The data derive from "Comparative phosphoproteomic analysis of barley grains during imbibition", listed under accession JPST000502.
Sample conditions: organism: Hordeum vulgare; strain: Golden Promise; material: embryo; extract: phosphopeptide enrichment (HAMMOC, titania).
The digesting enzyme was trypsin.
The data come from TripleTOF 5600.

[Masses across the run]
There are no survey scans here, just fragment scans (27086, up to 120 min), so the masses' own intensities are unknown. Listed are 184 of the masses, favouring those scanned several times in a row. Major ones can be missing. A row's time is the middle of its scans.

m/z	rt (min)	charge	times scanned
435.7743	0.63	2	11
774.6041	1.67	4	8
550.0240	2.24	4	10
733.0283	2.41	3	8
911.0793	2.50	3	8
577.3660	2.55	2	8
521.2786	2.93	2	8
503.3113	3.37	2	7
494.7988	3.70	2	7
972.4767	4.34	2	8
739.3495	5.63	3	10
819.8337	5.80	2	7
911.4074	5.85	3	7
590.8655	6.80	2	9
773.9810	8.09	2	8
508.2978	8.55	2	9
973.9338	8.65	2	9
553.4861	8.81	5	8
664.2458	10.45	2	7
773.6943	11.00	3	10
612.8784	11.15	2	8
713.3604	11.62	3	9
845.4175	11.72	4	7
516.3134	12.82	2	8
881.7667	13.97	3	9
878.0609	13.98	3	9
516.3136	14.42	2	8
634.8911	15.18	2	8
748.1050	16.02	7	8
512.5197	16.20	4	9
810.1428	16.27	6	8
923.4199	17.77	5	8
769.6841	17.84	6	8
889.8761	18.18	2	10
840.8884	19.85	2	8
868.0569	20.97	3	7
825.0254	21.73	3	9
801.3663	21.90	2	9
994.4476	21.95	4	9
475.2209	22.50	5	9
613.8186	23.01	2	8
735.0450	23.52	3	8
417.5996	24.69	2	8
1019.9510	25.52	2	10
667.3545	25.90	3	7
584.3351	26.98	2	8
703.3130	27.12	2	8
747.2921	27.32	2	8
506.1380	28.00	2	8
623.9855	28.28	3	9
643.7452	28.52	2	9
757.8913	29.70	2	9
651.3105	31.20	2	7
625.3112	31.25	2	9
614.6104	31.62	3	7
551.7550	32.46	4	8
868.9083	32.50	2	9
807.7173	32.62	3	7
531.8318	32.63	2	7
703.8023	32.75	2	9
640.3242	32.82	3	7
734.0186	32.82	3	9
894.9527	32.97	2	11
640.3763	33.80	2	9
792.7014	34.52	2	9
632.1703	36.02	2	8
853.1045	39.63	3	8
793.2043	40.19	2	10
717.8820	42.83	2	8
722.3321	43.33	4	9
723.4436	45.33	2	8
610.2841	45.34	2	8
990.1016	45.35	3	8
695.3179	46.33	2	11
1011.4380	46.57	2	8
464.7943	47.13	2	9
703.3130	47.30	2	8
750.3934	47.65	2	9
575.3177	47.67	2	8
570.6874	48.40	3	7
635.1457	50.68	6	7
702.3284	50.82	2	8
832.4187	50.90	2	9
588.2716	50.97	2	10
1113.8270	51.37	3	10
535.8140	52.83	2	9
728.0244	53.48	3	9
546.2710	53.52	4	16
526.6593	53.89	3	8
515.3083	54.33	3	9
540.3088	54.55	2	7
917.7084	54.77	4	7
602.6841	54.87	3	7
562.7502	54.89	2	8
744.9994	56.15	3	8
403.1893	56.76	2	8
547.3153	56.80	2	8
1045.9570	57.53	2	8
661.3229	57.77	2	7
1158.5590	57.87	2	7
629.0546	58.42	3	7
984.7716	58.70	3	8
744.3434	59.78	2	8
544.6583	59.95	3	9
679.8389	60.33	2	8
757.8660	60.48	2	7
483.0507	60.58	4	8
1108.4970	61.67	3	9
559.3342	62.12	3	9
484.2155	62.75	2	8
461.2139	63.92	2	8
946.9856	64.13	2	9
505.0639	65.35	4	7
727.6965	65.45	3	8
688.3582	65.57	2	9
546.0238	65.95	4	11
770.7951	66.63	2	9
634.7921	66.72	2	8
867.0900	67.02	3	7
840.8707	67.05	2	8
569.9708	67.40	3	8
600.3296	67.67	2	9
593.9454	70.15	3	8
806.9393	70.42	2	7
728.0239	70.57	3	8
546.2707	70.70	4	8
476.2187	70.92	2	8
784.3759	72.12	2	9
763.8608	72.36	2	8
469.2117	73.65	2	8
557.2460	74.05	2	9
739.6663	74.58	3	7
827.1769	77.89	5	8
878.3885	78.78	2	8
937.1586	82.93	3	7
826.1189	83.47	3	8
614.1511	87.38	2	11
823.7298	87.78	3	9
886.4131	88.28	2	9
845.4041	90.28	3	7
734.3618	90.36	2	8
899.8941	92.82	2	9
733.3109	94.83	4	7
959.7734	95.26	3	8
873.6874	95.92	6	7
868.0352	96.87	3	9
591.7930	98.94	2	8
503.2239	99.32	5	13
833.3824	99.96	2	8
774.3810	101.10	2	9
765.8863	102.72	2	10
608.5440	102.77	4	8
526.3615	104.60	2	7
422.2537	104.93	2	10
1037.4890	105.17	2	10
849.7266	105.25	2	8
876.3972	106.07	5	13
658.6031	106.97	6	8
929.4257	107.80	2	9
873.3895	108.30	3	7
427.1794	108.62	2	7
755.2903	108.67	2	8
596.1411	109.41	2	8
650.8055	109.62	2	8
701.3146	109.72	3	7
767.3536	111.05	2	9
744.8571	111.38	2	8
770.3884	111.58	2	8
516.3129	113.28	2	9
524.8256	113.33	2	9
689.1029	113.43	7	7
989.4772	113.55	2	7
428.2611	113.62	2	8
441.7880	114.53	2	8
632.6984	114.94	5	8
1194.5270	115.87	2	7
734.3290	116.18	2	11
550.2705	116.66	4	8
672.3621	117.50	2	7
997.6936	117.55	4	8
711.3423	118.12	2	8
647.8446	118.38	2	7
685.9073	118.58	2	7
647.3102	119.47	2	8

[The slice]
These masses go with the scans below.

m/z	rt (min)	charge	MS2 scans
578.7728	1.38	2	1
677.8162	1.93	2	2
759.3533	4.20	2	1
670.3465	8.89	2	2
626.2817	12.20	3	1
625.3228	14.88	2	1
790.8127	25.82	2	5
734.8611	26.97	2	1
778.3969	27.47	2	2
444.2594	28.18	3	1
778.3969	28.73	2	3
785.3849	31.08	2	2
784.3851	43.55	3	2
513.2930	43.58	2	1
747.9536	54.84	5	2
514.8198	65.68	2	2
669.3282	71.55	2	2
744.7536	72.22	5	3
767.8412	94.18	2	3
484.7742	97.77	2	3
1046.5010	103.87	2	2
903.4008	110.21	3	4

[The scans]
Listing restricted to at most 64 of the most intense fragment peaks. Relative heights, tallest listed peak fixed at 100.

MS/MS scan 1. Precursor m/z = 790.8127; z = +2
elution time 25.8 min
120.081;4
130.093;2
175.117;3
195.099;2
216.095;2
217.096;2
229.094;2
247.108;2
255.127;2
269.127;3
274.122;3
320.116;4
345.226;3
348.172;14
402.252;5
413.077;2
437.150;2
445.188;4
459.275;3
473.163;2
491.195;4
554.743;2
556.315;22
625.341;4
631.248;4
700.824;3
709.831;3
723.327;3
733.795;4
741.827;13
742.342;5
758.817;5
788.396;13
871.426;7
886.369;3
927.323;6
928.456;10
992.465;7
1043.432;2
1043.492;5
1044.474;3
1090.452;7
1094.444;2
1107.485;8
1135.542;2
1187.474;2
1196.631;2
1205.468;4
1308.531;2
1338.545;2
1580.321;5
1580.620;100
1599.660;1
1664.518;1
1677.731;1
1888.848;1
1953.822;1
Peaks accounted for: 120.081 = immonium F, 175.117 = y1, 229.094 = b4, 269.127 = int. PGGG, 345.226 = y3, 402.252 = y4, 459.275 = y5, 491.195 = b6, 556.315 = y6, 625.341 = y7-H3PO4, 631.248 = b8-CH4SO, 723.327 = y7, 733.795 = y14^2, 741.827 = p-H3PO4^2, 758.817 = p-CH4SO^2, 788.396 = y8-H3PO4, 886.369 = y8, 927.323 = b10-H3PO4, 992.465 = y10-H3PO4, 1090.452 = y10, 1107.485 = y11-H3PO4, 1187.474 = y11-H2O, 1205.468 = y11, 1308.531 = b15-H3PO4, 1580.620 = p
Plausible peptides:
1) GGGGFDGM(ox)YS(ph)PGGGLR 99%

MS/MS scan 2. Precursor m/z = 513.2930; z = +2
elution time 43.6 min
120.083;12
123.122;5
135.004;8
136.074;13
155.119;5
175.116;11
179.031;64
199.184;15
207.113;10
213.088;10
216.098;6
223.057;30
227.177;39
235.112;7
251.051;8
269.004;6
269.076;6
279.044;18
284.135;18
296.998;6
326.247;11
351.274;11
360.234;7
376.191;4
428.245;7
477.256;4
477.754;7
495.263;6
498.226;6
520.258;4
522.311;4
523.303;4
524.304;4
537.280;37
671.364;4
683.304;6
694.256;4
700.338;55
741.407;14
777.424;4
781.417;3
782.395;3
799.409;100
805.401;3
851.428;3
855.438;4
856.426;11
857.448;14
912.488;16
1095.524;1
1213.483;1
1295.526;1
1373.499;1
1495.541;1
Peaks accounted for: 120.083 = immonium F, 136.074 = immonium Y, 175.116 = y1, 199.184 = a2, 216.098 = int. GAS, 227.177 = b2, 326.247 = b3, 520.258 = y5-NH3, 537.280 = y5, 683.304 = y6-NH3, 700.338 = y6, 782.395 = y7-NH3, 799.409 = y7, 912.488 = y8
Plausible peptides:
1) ILVYGASFR 99%

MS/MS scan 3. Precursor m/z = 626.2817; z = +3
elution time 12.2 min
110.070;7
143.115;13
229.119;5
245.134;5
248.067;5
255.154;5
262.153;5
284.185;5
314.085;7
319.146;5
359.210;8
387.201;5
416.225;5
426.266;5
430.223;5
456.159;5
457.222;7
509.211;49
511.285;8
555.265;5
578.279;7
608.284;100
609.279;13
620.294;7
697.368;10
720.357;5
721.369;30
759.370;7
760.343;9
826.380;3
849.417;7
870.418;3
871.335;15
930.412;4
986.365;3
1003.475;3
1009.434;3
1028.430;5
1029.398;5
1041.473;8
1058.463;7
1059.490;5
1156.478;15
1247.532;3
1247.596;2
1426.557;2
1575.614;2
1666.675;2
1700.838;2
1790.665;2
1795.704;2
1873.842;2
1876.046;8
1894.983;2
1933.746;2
Peaks accounted for: 143.115 = a2, 262.153 = y2, 387.201 = b4-H3PO4, 509.211 = y4, 608.284 = y5, 721.369 = y6, 759.370 = b7-H3PO4, 849.417 = y7, 1003.475 = y9-NH3, 1156.478 = b10, 1247.532 = y11-NH3
Plausible peptides:
1) AVS(ph)FKDENGQIVC(cam)SSR 90%

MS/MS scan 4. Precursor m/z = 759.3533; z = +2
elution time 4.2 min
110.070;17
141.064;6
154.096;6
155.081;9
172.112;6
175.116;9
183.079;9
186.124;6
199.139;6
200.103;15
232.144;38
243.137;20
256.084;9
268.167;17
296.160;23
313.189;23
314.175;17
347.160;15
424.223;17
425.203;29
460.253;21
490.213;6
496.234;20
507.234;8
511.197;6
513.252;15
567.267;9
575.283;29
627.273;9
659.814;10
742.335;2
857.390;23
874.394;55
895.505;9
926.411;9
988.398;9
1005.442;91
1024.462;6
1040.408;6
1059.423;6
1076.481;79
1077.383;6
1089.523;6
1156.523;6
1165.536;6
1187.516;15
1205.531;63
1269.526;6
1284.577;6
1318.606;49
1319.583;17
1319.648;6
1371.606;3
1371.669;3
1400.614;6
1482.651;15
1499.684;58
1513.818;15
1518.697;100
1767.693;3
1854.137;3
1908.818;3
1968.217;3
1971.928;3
Peaks accounted for: 175.116 = y1, 183.079 = b2-NH3, 200.103 = b2, 232.144 = y2, 243.137 = int. IE, 296.160 = b3-NH3, 313.189 = b3, 347.160 = y3, 424.223 = b4-H2O, 425.203 = b4-NH3, 460.253 = y4, 496.234 = b5-NH3, 575.283 = y5, 627.273 = b6-NH3, 659.814 = y12^2, 742.335 = y7-H2O, 857.390 = y8-NH3, 874.394 = y8, 926.411 = b9-NH3, 988.398 = y9-NH3, 1005.442 = y9, 1076.481 = y10, 1187.516 = y11-H2O, 1205.531 = y11, 1269.526 = b12-NH3, 1318.606 = y12, 1371.606 = y13-H2O
Plausible peptides:
1) QAIEAMNGQDLDGR 99%

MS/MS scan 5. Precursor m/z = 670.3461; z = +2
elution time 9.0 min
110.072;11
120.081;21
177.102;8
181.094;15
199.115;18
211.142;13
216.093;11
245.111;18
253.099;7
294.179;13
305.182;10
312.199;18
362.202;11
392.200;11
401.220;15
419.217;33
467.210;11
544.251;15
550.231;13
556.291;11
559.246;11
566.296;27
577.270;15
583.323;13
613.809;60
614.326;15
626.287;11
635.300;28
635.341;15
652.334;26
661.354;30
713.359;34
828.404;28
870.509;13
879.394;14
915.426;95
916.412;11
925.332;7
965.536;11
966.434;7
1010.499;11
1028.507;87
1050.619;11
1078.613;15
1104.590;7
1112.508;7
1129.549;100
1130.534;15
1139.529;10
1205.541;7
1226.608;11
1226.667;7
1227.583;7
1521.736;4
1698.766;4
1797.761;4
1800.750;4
Peaks accounted for: 120.081 = immonium F, 211.142 = b2, 294.179 = b3-H2O, 305.182 = y3, 362.202 = y4, 401.220 = y5-H2O, 419.217 = y5, 566.296 = y6, 613.809 = y12^2, 661.354 = p-H2O^2, 713.359 = y7, 828.404 = y8, 915.426 = y9, 1010.499 = y10-H2O, 1028.507 = y10, 1112.508 = y11-NH3, 1129.549 = y11, 1226.608 = y12
Plausible peptides:
1) LPTLSDFFGGSAK 99%

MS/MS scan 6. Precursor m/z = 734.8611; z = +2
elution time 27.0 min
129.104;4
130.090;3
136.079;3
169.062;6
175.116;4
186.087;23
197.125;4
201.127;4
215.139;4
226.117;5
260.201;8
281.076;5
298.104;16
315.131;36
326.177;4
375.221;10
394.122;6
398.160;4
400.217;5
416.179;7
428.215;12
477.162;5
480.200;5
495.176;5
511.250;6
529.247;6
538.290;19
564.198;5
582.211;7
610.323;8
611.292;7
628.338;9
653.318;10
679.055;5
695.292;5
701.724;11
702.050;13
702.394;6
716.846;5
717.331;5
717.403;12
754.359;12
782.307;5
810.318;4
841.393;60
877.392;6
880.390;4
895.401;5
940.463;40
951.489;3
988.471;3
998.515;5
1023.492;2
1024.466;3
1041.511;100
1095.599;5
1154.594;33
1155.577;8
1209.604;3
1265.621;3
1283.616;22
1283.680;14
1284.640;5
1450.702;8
Peaks accounted for: 129.104 = y1-H2O, 169.062 = b2-NH3, 186.087 = b2, 215.139 = int. IT, 260.201 = y2, 298.104 = b3-NH3, 315.131 = b3, 375.221 = y3, 394.122 = int. DYD, 400.217 = a4, 428.215 = b4, 495.176 = int. TDYD, 511.250 = b5-H2O, 538.290 = y4, 610.323 = b6-H2O, 611.292 = b6-NH3, 628.338 = b6, 653.318 = y5, 754.359 = y6, 841.393 = y7, 940.463 = y8, 1023.492 = y9-H2O, 1024.466 = y9-NH3, 1041.511 = y9, 1154.594 = y10, 1265.621 = y11-H2O, 1283.616 = y11
Plausible peptides:
1) GQEITVSTDYDIK 99%

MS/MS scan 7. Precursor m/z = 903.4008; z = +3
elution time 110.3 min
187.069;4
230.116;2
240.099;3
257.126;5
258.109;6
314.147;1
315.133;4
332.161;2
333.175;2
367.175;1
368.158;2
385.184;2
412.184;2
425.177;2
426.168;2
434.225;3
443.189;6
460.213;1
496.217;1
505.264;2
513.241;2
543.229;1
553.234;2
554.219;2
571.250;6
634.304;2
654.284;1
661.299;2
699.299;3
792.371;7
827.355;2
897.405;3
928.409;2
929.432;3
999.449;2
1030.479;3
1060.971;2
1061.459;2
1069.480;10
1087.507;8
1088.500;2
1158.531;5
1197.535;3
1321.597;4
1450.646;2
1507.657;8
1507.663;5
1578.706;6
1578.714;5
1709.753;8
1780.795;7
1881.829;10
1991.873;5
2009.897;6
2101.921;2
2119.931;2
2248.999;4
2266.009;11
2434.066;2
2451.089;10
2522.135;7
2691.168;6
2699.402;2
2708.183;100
Peaks accounted for: 187.069 = b2, 230.116 = a3, 240.099 = b3-H2O, 257.126 = int. QQ, 258.109 = b3, 314.147 = int. GQQ, 315.133 = b4, 333.175 = y3, 367.175 = int. AGTH, 385.184 = int. QQQ, 425.177 = b5-H2O, 426.168 = b5-NH3, 434.225 = y4, 443.189 = b5, 505.264 = y5, 513.241 = int. QQQQ, 553.234 = b6-H2O, 554.219 = b6-NH3, 571.250 = b6, 634.304 = y6, 661.299 = y13^2, 699.299 = b7, 792.371 = y8, 827.355 = b8, 897.405 = p-H2O^3, 928.409 = b9, 929.432 = y9, 999.449 = b10, 1030.479 = y10, 1060.971 = y21-NH3^2, 1069.480 = y21^2, 1087.507 = y11, 1158.531 = y12, 1197.535 = y23^2, 1321.597 = y13, 1450.646 = y14, 1507.663 = y15, 1578.706 = y16, 1709.753 = y17, 1780.795 = y18, 1881.829 = y19, 1991.873 = y20-H2O, 2009.897 = y20, 2119.931 = y21-H2O, 2248.999 = y22-NH3, 2266.009 = y22, 2434.066 = y24-NH3, 2451.089 = y24, 2522.135 = y25, 2708.183 = p
Plausible peptides:
1) DAAGQQQQTAMAGEYAGTHGTEATGEK 99%

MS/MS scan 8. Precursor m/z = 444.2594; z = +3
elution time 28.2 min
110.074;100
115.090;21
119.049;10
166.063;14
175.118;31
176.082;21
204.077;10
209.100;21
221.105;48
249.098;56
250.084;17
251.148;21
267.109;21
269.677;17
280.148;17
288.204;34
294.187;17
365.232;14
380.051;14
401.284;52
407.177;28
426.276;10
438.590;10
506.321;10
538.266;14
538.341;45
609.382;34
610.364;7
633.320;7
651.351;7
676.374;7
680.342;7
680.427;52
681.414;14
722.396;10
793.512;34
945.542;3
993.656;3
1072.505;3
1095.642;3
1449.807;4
Peaks accounted for: 110.074 = immonium H, 175.118 = y1, 249.098 = b2-H2O, 267.109 = b2, 269.677 = y4^2, 288.204 = y2, 401.284 = y3, 438.590 = p-NH3^3, 538.266 = b5, 538.341 = y4, 609.382 = y5, 651.351 = b6, 680.427 = y6, 722.396 = b7, 793.512 = y7
Plausible peptides:
1) EHASLLAAHLLR 99%

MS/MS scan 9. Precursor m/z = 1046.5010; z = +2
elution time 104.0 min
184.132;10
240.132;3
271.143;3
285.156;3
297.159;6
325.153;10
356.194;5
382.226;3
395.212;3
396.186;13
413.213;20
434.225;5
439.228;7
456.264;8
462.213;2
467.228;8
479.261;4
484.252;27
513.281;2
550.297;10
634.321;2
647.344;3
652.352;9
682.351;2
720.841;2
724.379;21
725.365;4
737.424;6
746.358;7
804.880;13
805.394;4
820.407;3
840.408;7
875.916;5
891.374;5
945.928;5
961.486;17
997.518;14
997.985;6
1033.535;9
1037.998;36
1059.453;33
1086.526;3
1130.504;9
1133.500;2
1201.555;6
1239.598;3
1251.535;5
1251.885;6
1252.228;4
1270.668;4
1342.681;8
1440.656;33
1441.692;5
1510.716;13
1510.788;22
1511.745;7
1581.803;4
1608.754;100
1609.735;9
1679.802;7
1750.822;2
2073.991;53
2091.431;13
Peaks accounted for: 271.143 = b3, 285.156 = int. AAAA, 325.153 = b4-NH3, 396.186 = b5-NH3, 413.213 = b5, 439.228 = y4-NH3, 456.264 = y4, 467.228 = b6-NH3, 479.261 = int. PAPAAA, 484.252 = b6, 513.281 = y5, 634.321 = b8-H2O, 652.352 = b8, 720.841 = y16^2, 724.379 = y8, 804.880 = y18^2, 840.408 = y19^2, 875.916 = y20^2, 891.374 = y9, 961.486 = y11-H3PO4, 997.518 = p-H3PO4^2, 1033.535 = b13, 1037.998 = p-NH3^2, 1059.453 = y11, 1130.504 = y12, 1201.555 = y13, 1270.668 = b16-H3PO4, 1342.681 = y16-H3PO4, 1440.656 = y16, 1510.788 = y18-H3PO4, 1581.803 = y19-H3PO4, 1608.754 = y18, 1679.802 = y19, 1750.822 = y20
Plausible peptides:
1) QAAAAAPAPAAAAPAS(ph)PGGGPSPR 99%

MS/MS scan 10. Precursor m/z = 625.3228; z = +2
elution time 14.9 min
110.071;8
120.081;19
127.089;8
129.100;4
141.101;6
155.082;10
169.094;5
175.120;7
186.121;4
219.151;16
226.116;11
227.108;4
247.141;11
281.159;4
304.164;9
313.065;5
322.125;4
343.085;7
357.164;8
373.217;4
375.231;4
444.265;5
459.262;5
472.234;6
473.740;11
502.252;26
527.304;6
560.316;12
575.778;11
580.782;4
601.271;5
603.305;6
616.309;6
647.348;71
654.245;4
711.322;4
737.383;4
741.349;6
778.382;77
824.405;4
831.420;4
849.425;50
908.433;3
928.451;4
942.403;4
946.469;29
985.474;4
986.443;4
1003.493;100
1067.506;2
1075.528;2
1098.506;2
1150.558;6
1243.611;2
Peaks accounted for: 120.081 = immonium F, 141.101 = int. PA-CO, 155.082 = int. GP, 169.094 = int. PA, 175.120 = y1, 219.151 = a2, 226.116 = int. GPA, 247.141 = b2, 304.164 = b3, 459.262 = y4, 473.740 = y9^2, 502.252 = y10^2, 560.316 = y5, 575.778 = y11^2, 603.305 = b6, 616.309 = p-H2O^2, 647.348 = y6, 778.382 = y7, 831.420 = y8-H2O, 849.425 = y8, 928.451 = y9-H2O, 946.469 = y9, 985.474 = y10-H2O, 1003.493 = y10, 1075.528 = b11, 1150.558 = y11
Plausible peptides:
1) VFGPAMSTNVAR 99%

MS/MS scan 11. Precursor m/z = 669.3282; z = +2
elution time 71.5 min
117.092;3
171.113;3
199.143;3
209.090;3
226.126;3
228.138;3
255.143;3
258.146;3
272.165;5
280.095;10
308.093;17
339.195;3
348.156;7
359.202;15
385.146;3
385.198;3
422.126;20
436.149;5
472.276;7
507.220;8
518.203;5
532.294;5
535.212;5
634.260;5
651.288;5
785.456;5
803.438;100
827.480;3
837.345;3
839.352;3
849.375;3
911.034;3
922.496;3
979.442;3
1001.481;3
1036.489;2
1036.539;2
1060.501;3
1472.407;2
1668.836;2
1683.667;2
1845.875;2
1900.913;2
Peaks accounted for: 255.143 = y2-NH3, 272.165 = y2, 280.095 = a3, 308.093 = b3, 359.202 = y3, 422.126 = b4, 472.276 = y4, 507.220 = a5, 535.212 = b5, 803.438 = y7, 979.442 = b9
Plausible peptides:
1) C(triox)GVNIPYAISPR 35%
2) none of these 65%

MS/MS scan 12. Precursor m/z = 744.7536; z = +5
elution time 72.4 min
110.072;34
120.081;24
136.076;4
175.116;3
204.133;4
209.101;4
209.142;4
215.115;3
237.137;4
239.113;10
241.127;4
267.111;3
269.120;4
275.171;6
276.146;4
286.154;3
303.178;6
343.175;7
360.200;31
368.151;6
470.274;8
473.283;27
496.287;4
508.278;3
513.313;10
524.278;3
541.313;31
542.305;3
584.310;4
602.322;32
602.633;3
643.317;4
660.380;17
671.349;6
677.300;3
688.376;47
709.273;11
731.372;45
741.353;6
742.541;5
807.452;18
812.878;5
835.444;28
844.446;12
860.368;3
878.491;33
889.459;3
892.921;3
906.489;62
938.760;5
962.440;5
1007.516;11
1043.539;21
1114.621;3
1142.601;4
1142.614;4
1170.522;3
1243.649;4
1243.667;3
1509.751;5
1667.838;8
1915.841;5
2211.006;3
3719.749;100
Peaks accounted for: 110.072 = immonium H, 120.081 = immonium F, 136.076 = immonium Y, 175.116 = y1, 286.154 = y3-NH3, 303.178 = y3, 343.175 = y4-NH3, 360.200 = y4, 470.274 = int. REIA, 473.283 = y5, 584.310 = y6-H2O, 602.322 = y6, 731.372 = y7, 741.353 = p-NH3^5, 844.446 = y8, 1007.516 = y9, 2211.006 = b20-NH3, 3719.749 = p
Plausible peptides:
1) TTDDGKREIAAFFAHVTHETGHMC(cam)YIEEIGGAR 90%

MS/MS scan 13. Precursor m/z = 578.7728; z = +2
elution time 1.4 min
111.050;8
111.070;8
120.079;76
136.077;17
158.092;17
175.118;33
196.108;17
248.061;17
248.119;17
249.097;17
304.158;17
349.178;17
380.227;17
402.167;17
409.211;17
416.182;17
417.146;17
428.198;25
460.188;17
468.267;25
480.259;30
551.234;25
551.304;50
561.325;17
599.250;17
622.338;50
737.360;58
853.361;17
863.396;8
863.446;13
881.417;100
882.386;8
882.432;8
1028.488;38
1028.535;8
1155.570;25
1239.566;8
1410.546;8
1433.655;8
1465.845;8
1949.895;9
Peaks accounted for: 120.079 = immonium F, 136.077 = immonium Y, 158.092 = y1-NH3, 175.118 = y1, 480.259 = y4, 551.304 = y5, 622.338 = y6, 737.360 = y7, 863.396 = y9-H2O, 881.417 = y9, 1028.488 = y10
Plausible peptides:
1) GAFGSDAAAYAR 99%

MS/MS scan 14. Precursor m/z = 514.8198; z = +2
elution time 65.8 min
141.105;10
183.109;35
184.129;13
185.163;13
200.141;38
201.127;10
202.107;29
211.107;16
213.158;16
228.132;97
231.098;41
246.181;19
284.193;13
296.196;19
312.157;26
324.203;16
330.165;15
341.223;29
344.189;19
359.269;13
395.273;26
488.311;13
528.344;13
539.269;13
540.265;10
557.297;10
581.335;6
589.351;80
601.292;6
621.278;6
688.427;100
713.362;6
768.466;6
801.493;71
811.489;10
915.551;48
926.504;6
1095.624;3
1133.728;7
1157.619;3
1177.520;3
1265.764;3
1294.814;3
Peaks accounted for: 185.163 = int. IV-CO, 200.141 = a2, 211.107 = b2-NH3, 213.158 = int. IV, 228.132 = b2, 231.098 = int. TE, 246.181 = y2, 312.157 = int. VTE-H2O, 330.165 = int. VTE, 341.223 = b3, 359.269 = y3, 488.311 = y4, 589.351 = y5, 688.427 = y6, 801.493 = y7, 915.551 = y8
Plausible peptides:
1) INIVTEIVK 99%

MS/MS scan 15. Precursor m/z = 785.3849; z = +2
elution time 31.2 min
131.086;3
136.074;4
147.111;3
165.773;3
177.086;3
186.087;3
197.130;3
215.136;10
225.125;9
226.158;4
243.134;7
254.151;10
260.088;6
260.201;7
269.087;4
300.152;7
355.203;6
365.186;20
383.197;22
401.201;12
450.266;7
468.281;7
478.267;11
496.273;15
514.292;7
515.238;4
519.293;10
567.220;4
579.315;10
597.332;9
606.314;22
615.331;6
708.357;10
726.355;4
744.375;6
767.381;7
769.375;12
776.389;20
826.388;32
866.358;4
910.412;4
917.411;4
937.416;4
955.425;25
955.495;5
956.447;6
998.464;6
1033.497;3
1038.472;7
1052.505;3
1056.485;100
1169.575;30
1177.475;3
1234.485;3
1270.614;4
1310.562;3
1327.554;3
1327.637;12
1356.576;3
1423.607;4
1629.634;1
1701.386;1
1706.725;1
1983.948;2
Peaks accounted for: 136.074 = immonium Y, 147.111 = y1, 215.136 = a2, 225.125 = b2-H2O, 243.134 = b2, 260.088 = int. GSD, 260.201 = y2, 300.152 = b3, 383.197 = b4-H2O, 401.201 = b4, 496.273 = b5-H2O, 514.292 = b5, 597.332 = b6-H2O, 606.314 = y6, 615.331 = b6, 726.355 = b7-H2O, 744.375 = b7, 769.375 = y7, 776.389 = p-H2O^2, 826.388 = y8, 937.416 = y9-H2O, 955.425 = y9, 1033.497 = b10-H2O, 1038.472 = y10-H2O, 1056.485 = y10, 1169.575 = y11, 1270.614 = y12, 1310.562 = b13, 1327.637 = y13
Plausible peptides:
1) ELGTITEGYSGSDLK 99%

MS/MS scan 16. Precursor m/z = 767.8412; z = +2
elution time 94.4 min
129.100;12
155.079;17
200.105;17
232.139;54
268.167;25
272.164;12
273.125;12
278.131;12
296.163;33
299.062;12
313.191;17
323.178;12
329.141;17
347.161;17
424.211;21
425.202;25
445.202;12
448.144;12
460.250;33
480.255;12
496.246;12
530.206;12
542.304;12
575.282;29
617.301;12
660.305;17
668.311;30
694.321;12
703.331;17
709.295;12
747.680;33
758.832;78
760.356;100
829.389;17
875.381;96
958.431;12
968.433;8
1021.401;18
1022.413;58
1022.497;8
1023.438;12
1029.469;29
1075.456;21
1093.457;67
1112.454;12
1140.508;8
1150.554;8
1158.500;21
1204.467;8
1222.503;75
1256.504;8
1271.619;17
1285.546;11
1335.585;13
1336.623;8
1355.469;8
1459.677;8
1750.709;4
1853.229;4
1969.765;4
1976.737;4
Against scan 4, the neutral mass is about 16.98 Da heavier. Recurring here: that scan's b2, b3, y2, y3, y4 and y5. Moved by the same mass: that scan's y9 to 1022.413, y10 to 1093.457, y11 to 1222.503, y12 to 1335.585.
Peaks accounted for: 200.105 = b2, 232.139 = y2, 296.163 = b3-NH3, 313.191 = b3, 347.161 = y3, 424.211 = b4-H2O, 425.202 = b4-NH3, 460.250 = y4, 496.246 = b5-NH3, 575.282 = y5, 660.305 = b6, 703.331 = y6, 758.832 = p-H2O^2, 760.356 = y7, 875.381 = y8, 1022.413 = y9, 1075.456 = b10, 1093.457 = y10, 1158.500 = y11-CH4SO, 1204.467 = y11-H2O, 1222.503 = y11, 1285.546 = b12-H2O, 1335.585 = y12
Plausible peptides:
1) QAIEAM(ox)N(deam)GQDLDGR 99%

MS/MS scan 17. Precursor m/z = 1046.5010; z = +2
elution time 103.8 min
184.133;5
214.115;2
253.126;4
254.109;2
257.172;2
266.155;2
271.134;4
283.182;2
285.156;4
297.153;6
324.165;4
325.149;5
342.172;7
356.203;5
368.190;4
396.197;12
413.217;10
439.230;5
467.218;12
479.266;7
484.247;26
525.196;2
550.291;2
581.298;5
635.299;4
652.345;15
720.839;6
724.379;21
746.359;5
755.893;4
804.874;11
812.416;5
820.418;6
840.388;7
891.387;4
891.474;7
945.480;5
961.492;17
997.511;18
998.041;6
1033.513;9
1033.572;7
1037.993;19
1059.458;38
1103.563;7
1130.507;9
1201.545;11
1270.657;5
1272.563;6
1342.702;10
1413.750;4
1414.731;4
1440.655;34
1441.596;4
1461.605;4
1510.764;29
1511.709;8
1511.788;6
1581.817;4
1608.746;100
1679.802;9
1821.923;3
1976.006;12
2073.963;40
Same precursor as scan 9 and at about the same time. The peaks in common include scan 9's y11, y12, y13, y16, y16^2, y18, y18^2 and y19.
Peaks accounted for: 253.126 = b3-H2O, 254.109 = b3-NH3, 285.156 = int. AAAA, 324.165 = b4-H2O, 325.149 = b4-NH3, 342.172 = b4, 413.217 = b5, 439.230 = y4-NH3, 467.218 = b6-NH3, 484.247 = b6, 581.298 = b7, 652.345 = b8, 720.839 = y16^2, 724.379 = y8, 755.893 = y18-H3PO4^2, 804.874 = y18^2, 820.418 = b10, 840.388 = y19^2, 891.387 = y9, 891.474 = b11, 945.480 = b12-NH3, 961.492 = y11-H3PO4, 997.511 = p-H3PO4^2, 1037.993 = p-NH3^2, 1059.458 = y11, 1103.563 = y13-H3PO4, 1130.507 = y12, 1201.545 = y13, 1270.657 = b16-H3PO4, 1272.563 = y14, 1342.702 = y16-H3PO4, 1413.750 = y17-H3PO4, 1440.655 = y16, 1510.764 = y18-H3PO4, 1511.709 = y17, 1581.817 = y19-H3PO4, 1608.746 = y18, 1679.802 = y19
Plausible peptides:
1) QAAAAAPAPAAAAPAS(ph)PGGGPSPR 90%

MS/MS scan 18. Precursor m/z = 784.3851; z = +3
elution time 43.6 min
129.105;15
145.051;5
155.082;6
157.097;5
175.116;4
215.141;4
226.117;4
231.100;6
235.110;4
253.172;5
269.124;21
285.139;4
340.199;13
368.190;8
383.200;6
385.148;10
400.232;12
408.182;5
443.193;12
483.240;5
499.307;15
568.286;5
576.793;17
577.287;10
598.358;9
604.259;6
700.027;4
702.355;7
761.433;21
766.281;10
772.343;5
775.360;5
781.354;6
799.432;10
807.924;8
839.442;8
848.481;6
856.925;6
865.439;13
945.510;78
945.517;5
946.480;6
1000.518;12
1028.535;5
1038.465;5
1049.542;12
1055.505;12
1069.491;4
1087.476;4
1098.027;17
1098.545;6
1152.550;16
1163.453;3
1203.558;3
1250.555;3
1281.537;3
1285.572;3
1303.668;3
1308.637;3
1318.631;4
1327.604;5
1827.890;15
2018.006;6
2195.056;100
Peaks accounted for: 155.082 = int. PG, 157.097 = b2, 175.116 = y1, 226.117 = int. PQ, 231.100 = int. TE, 269.124 = int. PGN, 383.200 = y3-NH3, 400.232 = y3, 408.182 = b5-NH3, 499.307 = y4, 598.358 = y5, 761.433 = y6, 807.924 = y14-H3PO4^2, 839.442 = b9, 856.925 = y14^2, 865.439 = y15-H3PO4^2, 945.517 = y8, 1000.518 = y18-H3PO4^2, 1028.535 = y9-H3PO4, 1098.027 = y19^2, 1308.637 = b13-H3PO4, 1827.890 = y15, 2195.056 = y19
Plausible peptides:
1) GVPGNVDSLRTET(ph)PSYVVPQR 90%
2) GVPGNVDS(ph)LRTETPSYVVPQR 5%
Same sequence; the site is what is uncertain.

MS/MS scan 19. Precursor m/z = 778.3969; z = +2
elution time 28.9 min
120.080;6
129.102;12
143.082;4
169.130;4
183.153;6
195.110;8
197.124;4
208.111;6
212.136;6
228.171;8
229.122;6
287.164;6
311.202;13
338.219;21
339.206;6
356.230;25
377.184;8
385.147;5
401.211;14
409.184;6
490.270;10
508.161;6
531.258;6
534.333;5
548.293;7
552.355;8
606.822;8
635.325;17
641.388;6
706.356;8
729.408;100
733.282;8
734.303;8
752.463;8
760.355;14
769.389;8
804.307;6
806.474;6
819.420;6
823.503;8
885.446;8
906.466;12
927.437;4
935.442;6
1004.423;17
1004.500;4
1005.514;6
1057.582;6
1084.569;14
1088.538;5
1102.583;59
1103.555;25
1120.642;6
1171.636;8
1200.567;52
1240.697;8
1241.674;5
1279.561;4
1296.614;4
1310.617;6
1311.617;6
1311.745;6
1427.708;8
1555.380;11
Peaks accounted for: 120.080 = immonium F, 129.102 = y1-H2O, 228.171 = b2, 338.219 = b3-H2O, 339.206 = b3-NH3, 356.230 = b3, 385.147 = y3, 401.211 = y4-H3PO4, 534.333 = b5-H2O, 548.293 = y5-H3PO4, 552.355 = b5, 635.325 = y6-H3PO4, 706.356 = y7-H3PO4, 729.408 = p-H3PO4^2, 733.282 = y6, 752.463 = b7, 769.389 = p-H2O^2, 806.474 = b8-NH3, 819.420 = y8-H3PO4, 823.503 = b8, 906.466 = y9-H3PO4, 1102.583 = y11-H3PO4, 1171.636 = b11, 1200.567 = y11, 1310.617 = y12-H2O, 1311.617 = y12-NH3, 1427.708 = y13
Plausible peptides:
1) KVQPVSLASFNS(ph)AK 99%

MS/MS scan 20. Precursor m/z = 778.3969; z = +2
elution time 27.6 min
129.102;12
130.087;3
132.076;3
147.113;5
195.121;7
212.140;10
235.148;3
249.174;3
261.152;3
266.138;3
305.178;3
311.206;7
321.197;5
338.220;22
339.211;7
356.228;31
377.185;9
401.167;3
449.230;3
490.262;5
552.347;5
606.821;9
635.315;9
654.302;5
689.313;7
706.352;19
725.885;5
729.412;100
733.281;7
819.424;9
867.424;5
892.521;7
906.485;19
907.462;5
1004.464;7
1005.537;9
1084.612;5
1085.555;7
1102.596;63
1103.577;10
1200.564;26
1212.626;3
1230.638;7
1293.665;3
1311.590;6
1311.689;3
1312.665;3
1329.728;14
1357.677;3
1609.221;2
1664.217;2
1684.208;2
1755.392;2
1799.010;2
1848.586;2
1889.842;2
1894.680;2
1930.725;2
The same precursor as scan 19. A modification may sit on another residue here, which would move the fragments between the two sites. The peaks in common include that scan's b3, b5, y6 and y11.
Peaks accounted for: 129.102 = y1-H2O, 130.087 = y1-NH3, 147.113 = y1, 305.178 = y3, 338.220 = b3-H2O, 356.228 = b3, 552.347 = b5, 635.315 = y6-H3PO4, 706.352 = y7-H3PO4, 729.412 = p-H3PO4^2, 733.281 = y6, 819.424 = y8-H3PO4, 892.521 = b9-H3PO4, 906.485 = y9-H3PO4, 1004.464 = y9, 1005.537 = y10-H3PO4, 1102.596 = y11-H3PO4, 1200.564 = y11, 1230.638 = y12-H3PO4, 1311.590 = y12-NH3, 1311.689 = b13-H3PO4, 1329.728 = y13-H3PO4
Plausible peptides:
1) KVQPVSLAS(ph)FNSAK 95%

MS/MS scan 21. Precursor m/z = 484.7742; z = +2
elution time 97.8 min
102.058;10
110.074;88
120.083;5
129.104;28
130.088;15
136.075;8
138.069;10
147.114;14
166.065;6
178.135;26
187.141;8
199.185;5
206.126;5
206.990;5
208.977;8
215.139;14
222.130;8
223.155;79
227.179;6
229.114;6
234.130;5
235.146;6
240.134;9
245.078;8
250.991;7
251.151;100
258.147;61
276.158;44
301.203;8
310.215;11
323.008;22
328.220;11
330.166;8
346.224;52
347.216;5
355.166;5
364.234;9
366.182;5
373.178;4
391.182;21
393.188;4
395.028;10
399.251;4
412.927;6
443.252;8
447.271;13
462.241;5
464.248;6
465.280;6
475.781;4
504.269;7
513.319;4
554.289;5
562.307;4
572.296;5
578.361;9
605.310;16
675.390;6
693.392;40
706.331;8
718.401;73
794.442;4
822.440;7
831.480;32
Peaks accounted for: 110.074 = immonium H, 130.088 = y1-NH3, 147.114 = y1, 215.139 = int. LT, 223.155 = a2, 245.078 = int. DE, 251.151 = b2, 258.147 = y2-H2O, 276.158 = y2, 310.215 = int. LLT-H2O, 328.220 = int. LLT, 330.166 = int. TLD, 346.224 = b3-H2O, 364.234 = b3, 373.178 = y3-H2O, 391.182 = y3, 443.252 = int. LTLD, 447.271 = b4-H2O, 465.280 = b4, 504.269 = y4, 578.361 = b5, 605.310 = y5, 675.390 = b6-H2O, 693.392 = b6, 718.401 = y6, 794.442 = a7, 822.440 = b7, 831.480 = y7
Plausible peptides:
1) HLLTLDEK 99%

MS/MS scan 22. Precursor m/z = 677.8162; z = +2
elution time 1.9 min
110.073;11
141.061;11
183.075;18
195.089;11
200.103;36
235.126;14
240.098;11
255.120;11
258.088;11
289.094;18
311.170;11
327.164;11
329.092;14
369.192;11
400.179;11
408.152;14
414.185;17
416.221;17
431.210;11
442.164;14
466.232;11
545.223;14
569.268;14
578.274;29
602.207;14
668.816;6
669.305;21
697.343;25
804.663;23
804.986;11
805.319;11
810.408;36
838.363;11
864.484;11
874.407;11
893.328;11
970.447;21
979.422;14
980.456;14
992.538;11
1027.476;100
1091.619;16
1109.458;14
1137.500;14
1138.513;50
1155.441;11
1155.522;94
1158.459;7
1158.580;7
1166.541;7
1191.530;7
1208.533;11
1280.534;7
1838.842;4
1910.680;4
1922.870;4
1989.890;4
Peaks accounted for: 183.075 = b2-NH3, 200.103 = b2, 545.223 = b5, 578.274 = y9^2, 668.816 = p-H2O^2, 669.305 = p-NH3^2, 697.343 = y5, 810.408 = y6, 970.447 = y7, 1027.476 = y8, 1109.458 = b9, 1138.513 = y9-NH3, 1155.522 = y9, 1208.533 = b10
Plausible peptides:
1) AQQGC(cam)LC(cam)QYVK 99%

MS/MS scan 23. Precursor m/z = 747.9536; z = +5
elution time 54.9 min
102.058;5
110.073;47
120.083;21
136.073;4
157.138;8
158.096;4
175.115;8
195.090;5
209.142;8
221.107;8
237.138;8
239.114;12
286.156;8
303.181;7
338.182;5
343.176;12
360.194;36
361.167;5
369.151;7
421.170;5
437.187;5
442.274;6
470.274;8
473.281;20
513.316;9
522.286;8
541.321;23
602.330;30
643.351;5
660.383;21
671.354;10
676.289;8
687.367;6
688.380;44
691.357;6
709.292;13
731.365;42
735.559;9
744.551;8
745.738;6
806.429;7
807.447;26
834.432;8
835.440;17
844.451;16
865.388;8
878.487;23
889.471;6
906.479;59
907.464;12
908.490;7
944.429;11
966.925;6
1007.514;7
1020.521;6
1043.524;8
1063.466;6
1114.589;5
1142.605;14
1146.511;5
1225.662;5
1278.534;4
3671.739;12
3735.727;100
Relative to scan 12, the neutral mass is about 16.00 Da heavier. The peaks in common include scan 12's y3, y4, y5, y6, y7, y8 and y9.
Peaks accounted for: 110.073 = immonium H, 120.083 = immonium F, 136.073 = immonium Y, 303.181 = y3, 338.182 = int. HVT, 343.176 = y4-NH3, 360.194 = y4, 437.187 = int. C(cam)YI, 470.274 = int. REIA, 473.281 = y5, 602.330 = y6, 731.365 = y7, 744.551 = p-NH3^5, 844.451 = y8, 1007.514 = y9, 3735.727 = p
Plausible peptides:
1) TTDDGKREIAAFFAHVTHETGHM(ox)C(cam)YIEEIGGAR 60%
2) none of these 40%

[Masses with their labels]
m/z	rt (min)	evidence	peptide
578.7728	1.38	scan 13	GAFGSDAAAYAR
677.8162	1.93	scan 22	AQQGC(cam)LC(cam)QYVK
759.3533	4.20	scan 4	QAIEAMNGQDLDGR
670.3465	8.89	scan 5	LPTLSDFFGGSAK
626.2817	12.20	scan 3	AVS(ph)FKDENGQIVC(cam)SSR
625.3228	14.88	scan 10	VFGPAMSTNVAR
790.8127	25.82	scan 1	GGGGFDGM(ox)YS(ph)PGGGLR
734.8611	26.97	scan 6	GQEITVSTDYDIK
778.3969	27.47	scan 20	KVQPVSLAS(ph)FNSAK
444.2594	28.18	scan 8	EHASLLAAHLLR
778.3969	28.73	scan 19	KVQPVSLASFNS(ph)AK
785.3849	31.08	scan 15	ELGTITEGYSGSDLK
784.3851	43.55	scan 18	GVPGNVDSLRTET(ph)PSYVVPQR (site uncertain)
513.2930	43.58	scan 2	ILVYGASFR
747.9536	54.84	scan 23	TTDDGKREIAAFFAHVTHETGHM(ox)C(cam)YIEEIGGAR (uncertain)
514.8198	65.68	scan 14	INIVTEIVK
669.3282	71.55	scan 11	C(triox)GVNIPYAISPR (only a guess)
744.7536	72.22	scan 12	TTDDGKREIAAFFAHVTHETGHMC(cam)YIEEIGGAR
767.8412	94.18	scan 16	QAIEAM(ox)N(deam)GQDLDGR
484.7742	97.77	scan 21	HLLTLDEK
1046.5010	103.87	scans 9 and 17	QAAAAAPAPAAAAPAS(ph)PGGGPSPR
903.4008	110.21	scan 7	DAAGQQQQTAMAGEYAGTHGTEATGEK